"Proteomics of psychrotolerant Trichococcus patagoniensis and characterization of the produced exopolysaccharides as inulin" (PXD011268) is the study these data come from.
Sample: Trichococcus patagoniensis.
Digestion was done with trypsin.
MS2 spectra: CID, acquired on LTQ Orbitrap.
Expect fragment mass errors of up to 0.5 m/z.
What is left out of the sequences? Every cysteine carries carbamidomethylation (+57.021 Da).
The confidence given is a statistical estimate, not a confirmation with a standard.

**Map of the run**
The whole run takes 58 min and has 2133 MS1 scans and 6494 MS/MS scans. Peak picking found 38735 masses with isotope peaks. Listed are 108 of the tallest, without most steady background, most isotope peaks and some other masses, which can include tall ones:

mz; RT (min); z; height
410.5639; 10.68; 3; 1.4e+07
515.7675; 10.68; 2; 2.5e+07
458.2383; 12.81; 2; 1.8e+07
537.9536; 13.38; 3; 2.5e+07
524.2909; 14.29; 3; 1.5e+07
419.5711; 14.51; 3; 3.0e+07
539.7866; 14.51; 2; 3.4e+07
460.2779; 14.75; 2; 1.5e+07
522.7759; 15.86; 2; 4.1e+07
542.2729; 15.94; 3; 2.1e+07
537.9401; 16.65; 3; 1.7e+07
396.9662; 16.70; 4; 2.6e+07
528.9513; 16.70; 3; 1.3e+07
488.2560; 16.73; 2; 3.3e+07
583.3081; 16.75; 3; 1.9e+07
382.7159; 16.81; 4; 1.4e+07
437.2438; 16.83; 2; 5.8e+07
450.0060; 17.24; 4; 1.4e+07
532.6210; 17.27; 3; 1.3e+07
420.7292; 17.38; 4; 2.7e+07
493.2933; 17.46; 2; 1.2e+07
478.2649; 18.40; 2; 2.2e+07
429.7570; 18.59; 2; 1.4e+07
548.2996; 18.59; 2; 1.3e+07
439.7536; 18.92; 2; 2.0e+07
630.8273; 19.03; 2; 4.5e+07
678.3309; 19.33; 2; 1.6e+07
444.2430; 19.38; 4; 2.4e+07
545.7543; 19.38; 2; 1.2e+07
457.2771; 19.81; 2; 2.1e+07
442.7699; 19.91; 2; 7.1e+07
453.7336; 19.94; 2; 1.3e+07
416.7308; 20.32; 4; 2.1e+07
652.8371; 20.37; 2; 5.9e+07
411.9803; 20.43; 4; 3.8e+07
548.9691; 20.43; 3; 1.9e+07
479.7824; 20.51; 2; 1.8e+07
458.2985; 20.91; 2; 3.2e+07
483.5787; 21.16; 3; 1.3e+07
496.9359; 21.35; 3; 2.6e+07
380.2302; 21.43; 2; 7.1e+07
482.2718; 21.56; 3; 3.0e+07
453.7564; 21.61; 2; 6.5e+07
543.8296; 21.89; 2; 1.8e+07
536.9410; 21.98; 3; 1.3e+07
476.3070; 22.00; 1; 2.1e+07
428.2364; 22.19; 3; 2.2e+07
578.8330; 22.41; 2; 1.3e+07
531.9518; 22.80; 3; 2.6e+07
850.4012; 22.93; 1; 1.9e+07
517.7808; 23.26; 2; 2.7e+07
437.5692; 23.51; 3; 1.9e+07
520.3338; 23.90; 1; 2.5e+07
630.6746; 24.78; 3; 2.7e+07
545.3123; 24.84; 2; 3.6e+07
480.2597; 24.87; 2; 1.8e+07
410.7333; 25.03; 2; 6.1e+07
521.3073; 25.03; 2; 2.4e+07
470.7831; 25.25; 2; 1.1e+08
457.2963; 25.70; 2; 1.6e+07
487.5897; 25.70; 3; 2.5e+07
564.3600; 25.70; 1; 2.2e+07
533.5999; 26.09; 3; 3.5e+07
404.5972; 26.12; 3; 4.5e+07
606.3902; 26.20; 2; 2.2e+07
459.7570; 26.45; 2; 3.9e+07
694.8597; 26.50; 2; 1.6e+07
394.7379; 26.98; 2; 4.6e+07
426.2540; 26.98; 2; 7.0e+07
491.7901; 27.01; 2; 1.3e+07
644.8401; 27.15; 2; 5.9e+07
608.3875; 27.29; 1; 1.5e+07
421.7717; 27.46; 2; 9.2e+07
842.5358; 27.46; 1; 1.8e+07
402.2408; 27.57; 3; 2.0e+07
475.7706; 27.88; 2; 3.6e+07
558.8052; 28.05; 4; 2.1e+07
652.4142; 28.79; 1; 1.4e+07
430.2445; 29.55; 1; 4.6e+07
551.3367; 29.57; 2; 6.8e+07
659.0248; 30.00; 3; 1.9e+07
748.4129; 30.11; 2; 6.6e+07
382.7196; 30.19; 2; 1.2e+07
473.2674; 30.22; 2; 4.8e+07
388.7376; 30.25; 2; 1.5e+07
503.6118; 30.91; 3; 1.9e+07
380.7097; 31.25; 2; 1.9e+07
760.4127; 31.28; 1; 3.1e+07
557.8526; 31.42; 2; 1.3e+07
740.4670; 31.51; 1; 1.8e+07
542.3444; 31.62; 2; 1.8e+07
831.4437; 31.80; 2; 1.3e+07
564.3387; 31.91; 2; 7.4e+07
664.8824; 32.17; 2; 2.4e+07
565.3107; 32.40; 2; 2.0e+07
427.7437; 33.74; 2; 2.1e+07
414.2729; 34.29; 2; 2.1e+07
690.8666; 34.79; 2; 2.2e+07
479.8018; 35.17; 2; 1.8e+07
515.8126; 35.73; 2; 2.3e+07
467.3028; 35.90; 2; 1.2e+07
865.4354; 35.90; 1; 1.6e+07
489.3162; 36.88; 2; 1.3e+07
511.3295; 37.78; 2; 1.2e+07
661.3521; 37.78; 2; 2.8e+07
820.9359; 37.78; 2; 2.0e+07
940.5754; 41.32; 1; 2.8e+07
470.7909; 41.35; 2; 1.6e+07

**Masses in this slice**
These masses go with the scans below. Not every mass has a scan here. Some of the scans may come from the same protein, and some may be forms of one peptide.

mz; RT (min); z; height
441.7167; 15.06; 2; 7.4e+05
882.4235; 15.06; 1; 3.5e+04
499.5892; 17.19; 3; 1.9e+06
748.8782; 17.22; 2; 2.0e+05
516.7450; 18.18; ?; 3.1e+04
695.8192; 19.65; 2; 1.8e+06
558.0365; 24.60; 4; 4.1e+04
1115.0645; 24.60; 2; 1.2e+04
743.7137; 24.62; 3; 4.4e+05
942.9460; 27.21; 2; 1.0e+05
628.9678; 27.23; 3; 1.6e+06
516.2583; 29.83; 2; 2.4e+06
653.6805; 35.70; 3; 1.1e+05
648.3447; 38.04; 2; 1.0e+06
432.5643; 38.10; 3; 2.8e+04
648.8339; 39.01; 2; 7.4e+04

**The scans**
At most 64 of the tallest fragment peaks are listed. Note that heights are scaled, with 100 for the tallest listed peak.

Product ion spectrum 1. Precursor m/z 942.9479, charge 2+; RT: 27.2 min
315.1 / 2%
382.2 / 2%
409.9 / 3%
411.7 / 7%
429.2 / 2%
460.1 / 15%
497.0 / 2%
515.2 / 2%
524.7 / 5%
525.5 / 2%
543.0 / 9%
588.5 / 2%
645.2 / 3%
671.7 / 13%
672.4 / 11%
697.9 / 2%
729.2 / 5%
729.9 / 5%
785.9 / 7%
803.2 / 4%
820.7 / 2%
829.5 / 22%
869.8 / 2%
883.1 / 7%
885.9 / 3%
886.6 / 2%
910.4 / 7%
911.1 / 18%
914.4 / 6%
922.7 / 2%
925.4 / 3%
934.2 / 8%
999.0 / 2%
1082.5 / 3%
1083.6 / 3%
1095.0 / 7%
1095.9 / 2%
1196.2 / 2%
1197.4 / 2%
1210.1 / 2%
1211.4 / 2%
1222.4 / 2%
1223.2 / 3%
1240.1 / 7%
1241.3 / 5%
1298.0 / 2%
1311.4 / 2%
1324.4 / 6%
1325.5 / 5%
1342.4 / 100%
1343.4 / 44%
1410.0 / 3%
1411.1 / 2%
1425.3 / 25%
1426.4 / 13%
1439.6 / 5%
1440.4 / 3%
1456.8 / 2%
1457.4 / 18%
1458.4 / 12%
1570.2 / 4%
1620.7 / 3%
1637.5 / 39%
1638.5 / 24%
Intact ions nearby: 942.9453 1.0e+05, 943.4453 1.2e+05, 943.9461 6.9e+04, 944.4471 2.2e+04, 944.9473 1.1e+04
Annotated peaks: y4+ (460.1); y6+ (645.2); y11+ (1342.4); y11++ (671.7); y12+ (1457.4); y12++ (729.2); y13++ (785.9); y14++ (829.5); y15++ (885.9); y16++ (914.4); b4+ (315.1); b6+ (543.0); b8+ (803.2); b13+ (1425.3); b15+ (1637.5); y11-H2O+ (1324.4); y12-H2O+ (1439.6); b5-H2O+ (409.9); b11-H2O+ (1222.4); b11-NH3+ (1223.2); b15-NH3+ (1620.7); a6+ (515.2); y11+ isotope (1343.4); b13+ isotope (1426.4); y12+ isotope (1458.4); b15+ isotope (1638.5)
Interpretation: GGISIDPYCNYGKPDTK
Match confidence: 99%
Next best: nothing close

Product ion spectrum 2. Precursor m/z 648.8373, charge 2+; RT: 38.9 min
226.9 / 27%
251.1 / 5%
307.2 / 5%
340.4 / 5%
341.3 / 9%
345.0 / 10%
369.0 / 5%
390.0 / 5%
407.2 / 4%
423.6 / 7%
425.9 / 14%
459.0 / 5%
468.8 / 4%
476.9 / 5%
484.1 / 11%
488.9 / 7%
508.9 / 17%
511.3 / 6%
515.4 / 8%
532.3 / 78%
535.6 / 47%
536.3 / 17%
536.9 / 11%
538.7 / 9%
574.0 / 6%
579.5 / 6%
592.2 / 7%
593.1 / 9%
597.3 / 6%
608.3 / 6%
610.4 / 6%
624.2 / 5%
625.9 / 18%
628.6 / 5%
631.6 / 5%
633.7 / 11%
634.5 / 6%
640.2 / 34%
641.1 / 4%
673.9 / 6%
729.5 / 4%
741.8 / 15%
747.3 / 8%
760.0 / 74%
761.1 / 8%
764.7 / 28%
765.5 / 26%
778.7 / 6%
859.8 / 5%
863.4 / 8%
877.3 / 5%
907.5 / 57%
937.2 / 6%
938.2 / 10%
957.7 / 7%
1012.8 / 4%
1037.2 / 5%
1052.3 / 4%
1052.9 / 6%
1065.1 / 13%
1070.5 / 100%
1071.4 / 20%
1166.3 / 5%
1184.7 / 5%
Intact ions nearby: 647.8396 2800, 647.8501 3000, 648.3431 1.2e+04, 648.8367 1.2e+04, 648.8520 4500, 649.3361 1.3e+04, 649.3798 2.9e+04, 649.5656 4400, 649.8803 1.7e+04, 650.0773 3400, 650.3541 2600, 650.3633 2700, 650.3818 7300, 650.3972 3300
Annotated peaks: y5+ (532.3); y7+ (760.0); y8+ (907.5); y9+ (1070.5); y9++ (535.6); y10++ (592.2); b2+ (226.9); b3+ (390.0); b4+ (536.9); b8+ (937.2); y9-H2O+ (1052.3); b6-H2O+ (747.3); b7-NH3+ (863.4); a5+ (624.2); y7+ isotope (761.1); y9+ isotope (1071.4)
Interpretation: ILYFDLN[Deamidated]GQGR
Match confidence: 90%
Next best: ILYFDLNGQ[Deamidated]GR (confidence 5%)

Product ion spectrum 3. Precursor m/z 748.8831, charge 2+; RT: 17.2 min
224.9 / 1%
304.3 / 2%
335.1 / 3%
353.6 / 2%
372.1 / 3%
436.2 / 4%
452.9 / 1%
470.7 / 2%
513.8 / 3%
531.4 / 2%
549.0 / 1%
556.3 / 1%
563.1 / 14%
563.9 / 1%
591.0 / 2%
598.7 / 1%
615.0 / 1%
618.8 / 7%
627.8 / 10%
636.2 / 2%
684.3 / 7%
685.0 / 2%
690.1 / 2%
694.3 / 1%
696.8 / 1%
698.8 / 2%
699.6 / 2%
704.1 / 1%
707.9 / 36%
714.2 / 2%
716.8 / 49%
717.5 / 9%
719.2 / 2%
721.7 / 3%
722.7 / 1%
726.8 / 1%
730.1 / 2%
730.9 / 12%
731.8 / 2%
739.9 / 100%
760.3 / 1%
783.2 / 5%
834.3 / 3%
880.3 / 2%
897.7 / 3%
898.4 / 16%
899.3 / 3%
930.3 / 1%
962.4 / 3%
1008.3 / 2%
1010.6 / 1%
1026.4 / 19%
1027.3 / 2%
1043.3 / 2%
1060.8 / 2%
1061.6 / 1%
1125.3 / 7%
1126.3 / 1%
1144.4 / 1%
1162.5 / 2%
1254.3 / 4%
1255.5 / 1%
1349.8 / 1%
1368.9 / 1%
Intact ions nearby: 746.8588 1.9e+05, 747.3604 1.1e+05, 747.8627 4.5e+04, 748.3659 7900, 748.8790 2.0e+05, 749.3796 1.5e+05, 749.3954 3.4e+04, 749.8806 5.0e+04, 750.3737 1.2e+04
Annotated peaks: y3+ (335.1); y4+ (436.2); y6+ (636.2); y7+ (783.2); y8+ (898.4); y9+ (1026.4); y9++ (513.8); y10++ (563.1); y11++ (627.8); y12++ (684.3); b3+ (372.1); y9-H2O+ (1008.3); y11-H2O++ (618.8); b9-H2O+ (1043.3); precursor-H2O++ (739.9); y8+ isotope (899.3); y9+ isotope (1027.3)
Interpretation: EIEVKDM[Oxidation]SITSTK
Match confidence: 99%
Next best: nothing close

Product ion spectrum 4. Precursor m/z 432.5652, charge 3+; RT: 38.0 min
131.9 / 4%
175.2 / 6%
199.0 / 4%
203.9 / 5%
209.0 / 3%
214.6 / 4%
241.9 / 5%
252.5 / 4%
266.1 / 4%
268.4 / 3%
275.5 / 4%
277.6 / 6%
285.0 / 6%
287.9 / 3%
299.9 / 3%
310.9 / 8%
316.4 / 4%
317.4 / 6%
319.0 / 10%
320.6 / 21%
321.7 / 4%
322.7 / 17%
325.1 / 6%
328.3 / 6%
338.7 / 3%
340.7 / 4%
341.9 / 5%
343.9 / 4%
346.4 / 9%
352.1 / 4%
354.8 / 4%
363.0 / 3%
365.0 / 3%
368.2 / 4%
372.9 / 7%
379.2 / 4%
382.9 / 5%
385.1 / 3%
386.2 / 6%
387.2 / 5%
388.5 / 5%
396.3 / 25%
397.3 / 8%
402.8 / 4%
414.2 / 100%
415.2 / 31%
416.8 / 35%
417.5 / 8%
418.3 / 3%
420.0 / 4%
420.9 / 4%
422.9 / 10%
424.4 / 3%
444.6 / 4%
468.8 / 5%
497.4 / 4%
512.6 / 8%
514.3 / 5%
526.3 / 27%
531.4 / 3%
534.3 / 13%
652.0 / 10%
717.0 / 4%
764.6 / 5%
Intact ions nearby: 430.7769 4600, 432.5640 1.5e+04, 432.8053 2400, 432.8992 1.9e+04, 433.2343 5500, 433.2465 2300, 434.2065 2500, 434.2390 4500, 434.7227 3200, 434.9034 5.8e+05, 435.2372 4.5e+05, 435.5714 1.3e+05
Annotated peaks: y1+ (175.2); y4+ (416.8); y6++ (322.7); b5+ (652.0); y9-H2O++ (526.3)
Interpretation: ILYFDLNGQGR
Match confidence: 90%
Next best: nothing close

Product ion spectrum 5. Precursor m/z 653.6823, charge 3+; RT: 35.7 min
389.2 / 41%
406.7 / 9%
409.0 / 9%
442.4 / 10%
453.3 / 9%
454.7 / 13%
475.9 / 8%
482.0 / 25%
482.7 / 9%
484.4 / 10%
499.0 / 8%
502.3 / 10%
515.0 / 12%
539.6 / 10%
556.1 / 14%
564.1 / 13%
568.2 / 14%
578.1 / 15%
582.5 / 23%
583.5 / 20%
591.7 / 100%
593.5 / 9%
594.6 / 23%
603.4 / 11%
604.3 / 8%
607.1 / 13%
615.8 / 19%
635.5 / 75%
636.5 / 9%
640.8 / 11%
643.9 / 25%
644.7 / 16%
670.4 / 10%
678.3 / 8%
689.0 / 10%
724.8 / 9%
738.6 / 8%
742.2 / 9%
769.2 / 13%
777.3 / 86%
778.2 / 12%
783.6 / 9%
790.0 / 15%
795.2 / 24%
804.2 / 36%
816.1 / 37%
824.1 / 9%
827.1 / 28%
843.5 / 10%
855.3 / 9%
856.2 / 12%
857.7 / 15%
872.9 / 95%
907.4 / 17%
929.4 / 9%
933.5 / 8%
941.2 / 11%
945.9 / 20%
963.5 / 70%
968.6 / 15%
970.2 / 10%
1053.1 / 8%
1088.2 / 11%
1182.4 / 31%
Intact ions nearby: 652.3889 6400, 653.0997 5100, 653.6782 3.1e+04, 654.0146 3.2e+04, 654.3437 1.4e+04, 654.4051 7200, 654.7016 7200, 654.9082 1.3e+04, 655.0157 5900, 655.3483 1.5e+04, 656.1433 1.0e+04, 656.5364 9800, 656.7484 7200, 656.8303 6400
Annotated peaks: y7+ (777.3); y7++ (389.2); y9+ (963.5); y15++ (816.1); y16++ (872.9); y17++ (929.4); b8++ (442.4); b9++ (499.0); b11+ (1182.4); b11++ (591.7); y11++ or y16+++ (582.5); y7+ isotope (778.2)
Interpretation: TLIIKLNSIGEPDSDGMR
Match confidence: 99%
Next best: nothing close

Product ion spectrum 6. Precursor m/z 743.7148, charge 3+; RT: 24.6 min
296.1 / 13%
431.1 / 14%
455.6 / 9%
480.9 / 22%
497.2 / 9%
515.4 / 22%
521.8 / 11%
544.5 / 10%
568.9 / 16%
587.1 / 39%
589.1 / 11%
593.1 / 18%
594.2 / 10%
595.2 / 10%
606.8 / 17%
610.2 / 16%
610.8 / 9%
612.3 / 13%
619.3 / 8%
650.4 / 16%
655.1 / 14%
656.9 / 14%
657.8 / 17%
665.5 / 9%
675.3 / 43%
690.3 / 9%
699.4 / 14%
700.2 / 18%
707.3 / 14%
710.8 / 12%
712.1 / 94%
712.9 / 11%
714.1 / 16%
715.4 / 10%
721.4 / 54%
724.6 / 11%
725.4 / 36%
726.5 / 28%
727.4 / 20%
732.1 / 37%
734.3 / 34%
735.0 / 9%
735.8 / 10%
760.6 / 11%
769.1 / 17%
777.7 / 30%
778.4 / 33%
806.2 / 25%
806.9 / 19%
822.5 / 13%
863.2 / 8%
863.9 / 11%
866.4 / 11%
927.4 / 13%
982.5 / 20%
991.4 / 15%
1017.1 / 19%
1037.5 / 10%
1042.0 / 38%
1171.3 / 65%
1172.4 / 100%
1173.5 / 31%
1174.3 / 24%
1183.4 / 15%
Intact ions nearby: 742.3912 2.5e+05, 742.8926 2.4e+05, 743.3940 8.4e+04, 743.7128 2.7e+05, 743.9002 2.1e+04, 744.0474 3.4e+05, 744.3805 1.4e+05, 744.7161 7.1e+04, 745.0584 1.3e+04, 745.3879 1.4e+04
Annotated peaks: y6+ (675.3); b7+ (700.2); b10++ (521.8); b12++ (606.8); b14++ (721.4); b15++ (777.7); b16++ (806.2); b18++ (927.4); b20++ (1042.0); b19-H2O++ (982.5); b19++ or y18-H2O++ (991.4)
Interpretation: TAGRNEADLNGITQLGNQQTK
Match confidence: 99%
Next best: nothing close

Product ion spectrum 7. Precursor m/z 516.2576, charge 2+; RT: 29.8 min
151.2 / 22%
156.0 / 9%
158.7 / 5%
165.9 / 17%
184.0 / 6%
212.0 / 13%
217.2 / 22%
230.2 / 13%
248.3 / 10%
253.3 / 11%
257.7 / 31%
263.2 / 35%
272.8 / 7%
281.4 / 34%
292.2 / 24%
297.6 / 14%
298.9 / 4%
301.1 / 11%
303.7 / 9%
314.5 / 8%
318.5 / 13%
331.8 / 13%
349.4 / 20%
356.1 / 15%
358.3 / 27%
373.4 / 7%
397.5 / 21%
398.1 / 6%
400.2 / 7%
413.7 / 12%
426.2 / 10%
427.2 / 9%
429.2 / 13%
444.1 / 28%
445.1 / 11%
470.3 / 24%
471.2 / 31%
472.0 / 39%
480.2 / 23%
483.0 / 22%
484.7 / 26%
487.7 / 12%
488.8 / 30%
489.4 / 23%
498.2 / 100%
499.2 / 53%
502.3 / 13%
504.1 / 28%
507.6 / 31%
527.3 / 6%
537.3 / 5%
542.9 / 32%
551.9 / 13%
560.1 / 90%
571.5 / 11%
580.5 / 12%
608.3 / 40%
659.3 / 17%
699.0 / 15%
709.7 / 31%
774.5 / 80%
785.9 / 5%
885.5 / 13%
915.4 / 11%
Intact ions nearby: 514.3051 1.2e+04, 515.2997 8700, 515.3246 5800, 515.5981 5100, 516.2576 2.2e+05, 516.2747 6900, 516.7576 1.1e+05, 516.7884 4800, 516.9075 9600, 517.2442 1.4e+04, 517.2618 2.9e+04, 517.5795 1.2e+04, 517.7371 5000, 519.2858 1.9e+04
Annotated peaks: y4+ (560.1); y5+ (659.3); y6+ (774.5); b2+ (257.7); b4+ (472.0); b5+ (542.9); y3-H2O+ (471.2); a2+ (230.2); precursor-H2O++ (507.6)
Interpretation: WADVAWQR
Match confidence: 90%
Next best: nothing close

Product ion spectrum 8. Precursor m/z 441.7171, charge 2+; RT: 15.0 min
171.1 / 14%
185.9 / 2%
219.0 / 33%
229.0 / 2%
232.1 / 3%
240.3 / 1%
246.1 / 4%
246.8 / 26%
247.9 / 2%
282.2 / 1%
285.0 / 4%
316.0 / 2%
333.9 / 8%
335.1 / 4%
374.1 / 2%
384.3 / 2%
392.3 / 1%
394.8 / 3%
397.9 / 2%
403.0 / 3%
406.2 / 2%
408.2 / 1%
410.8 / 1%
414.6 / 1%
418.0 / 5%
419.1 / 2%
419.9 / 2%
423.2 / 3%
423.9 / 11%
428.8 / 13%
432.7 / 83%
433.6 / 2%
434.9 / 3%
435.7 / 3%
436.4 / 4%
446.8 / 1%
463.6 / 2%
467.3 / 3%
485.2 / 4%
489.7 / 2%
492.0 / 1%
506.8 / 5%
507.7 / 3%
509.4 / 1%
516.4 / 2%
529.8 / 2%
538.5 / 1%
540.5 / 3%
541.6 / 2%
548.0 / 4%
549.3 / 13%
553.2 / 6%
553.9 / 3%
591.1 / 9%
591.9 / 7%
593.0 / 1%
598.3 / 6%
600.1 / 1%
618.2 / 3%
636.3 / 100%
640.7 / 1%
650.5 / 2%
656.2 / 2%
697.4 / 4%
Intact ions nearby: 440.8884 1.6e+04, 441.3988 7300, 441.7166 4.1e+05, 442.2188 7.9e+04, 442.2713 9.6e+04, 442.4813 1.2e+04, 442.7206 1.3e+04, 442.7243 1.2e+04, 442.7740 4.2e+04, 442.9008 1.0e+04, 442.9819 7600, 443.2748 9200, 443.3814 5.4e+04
Annotated peaks: y5+ (549.3); y6+ (636.3); b2+ (246.8); b3+ (333.9); b5+ (548.0); b3-H2O+ (316.0); a2+ (219.0); precursor-H2O++ (432.7)
Interpretation: DMSITSTK
Match confidence: 99%
Next best: nothing close

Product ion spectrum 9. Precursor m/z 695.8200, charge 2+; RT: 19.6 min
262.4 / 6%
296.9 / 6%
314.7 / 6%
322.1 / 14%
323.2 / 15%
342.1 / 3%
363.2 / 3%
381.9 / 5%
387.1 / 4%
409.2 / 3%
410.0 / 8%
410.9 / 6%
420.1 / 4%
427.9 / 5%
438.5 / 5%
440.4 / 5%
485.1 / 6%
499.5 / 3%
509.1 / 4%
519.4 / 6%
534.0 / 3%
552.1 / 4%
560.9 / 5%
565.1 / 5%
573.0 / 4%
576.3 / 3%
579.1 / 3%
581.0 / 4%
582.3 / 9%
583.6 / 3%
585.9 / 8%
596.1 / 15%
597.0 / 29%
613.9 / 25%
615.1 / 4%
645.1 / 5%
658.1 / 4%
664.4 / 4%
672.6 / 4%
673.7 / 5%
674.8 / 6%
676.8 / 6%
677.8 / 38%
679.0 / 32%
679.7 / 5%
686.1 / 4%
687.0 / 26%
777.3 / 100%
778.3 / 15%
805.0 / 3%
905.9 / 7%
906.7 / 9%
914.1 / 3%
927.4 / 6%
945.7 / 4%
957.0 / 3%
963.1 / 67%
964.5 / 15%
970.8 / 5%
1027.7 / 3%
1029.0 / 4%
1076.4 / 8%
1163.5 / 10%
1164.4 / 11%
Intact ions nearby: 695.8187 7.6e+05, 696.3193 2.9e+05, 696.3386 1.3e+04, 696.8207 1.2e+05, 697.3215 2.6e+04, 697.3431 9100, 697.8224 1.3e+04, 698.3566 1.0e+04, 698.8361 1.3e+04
Relative to scan 5, the neutral mass is about 568.40 Da lighter. The peaks in common include that scan's y7+ and y9+. Moved by the same mass: that scan's b11+ to 613.9 (b6+ here).
Annotated peaks: y3+ (363.2); y5+ (565.1); y7+ (777.3); y9+ (963.1); y10+ (1076.4); y11+ (1163.5); y11++ (582.3); b5+ (485.1); b6+ (613.9); b3-H2O+ (296.9); b4-H2O+ (410.0); b6-H2O+ (596.1); b6-NH3+ (597.0); precursor-H2O++ (687.0); y7+ isotope (778.3)
Interpretation: LNSIGEPDSDGMR
Match confidence: 99%
Next best: nothing close

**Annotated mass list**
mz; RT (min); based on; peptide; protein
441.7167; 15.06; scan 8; DMSITSTK; Pyruvate carboxylase (A0A2T5IMW3)
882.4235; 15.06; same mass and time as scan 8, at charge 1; DMSITSTK; Pyruvate carboxylase (A0A2T5IMW3)
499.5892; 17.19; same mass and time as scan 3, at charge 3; EIEVKDM[Oxidation]SITSTK; Pyruvate carboxylase (A0A2T5IMW3)
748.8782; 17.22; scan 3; EIEVKDM[Oxidation]SITSTK; Pyruvate carboxylase (A0A2T5IMW3)
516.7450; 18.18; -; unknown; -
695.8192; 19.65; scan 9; LNSIGEPDSDGMR; Pyruvate carboxylase (A0A2T5IMW3)
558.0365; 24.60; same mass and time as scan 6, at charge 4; TAGRNEADLNGITQLGNQQTK; queF
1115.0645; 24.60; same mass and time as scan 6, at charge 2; TAGRNEADLNGITQLGNQQTK; queF
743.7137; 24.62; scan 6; TAGRNEADLNGITQLGNQQTK; queF
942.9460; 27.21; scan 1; GGISIDPYCNYGKPDTK; queF
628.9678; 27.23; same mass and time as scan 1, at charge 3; GGISIDPYCNYGKPDTK; queF
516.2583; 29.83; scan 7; WADVAWQR; queF
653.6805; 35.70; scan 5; TLIIKLNSIGEPDSDGMR; Pyruvate carboxylase (A0A2T5IMW3)
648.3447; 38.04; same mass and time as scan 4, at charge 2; ILYFDLNGQGR; Pyruvate carboxylase (A0A2T5IMW3)
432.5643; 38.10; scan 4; ILYFDLNGQGR; Pyruvate carboxylase (A0A2T5IMW3)
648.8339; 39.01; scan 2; ILYFDLN[Deamidated]GQGR (site uncertain); Pyruvate carboxylase (A0A2T5IMW3)

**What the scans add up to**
- Scans 1, 6 and 7: 3 peptides of NADPH-dependent 7-cyano-7-deazaguanine reductase (queF, A0A2T5IBA1). These scans cover residues 2-22 and 128-152 of its 166 residues.
- Scans 2, 3, 4, 5, 8 and 9: 5 peptides of Pyruvate carboxylase (C8U37_10548, A0A2T5IMW3). These scans cover residues 1020-1061 of its 1143 residues.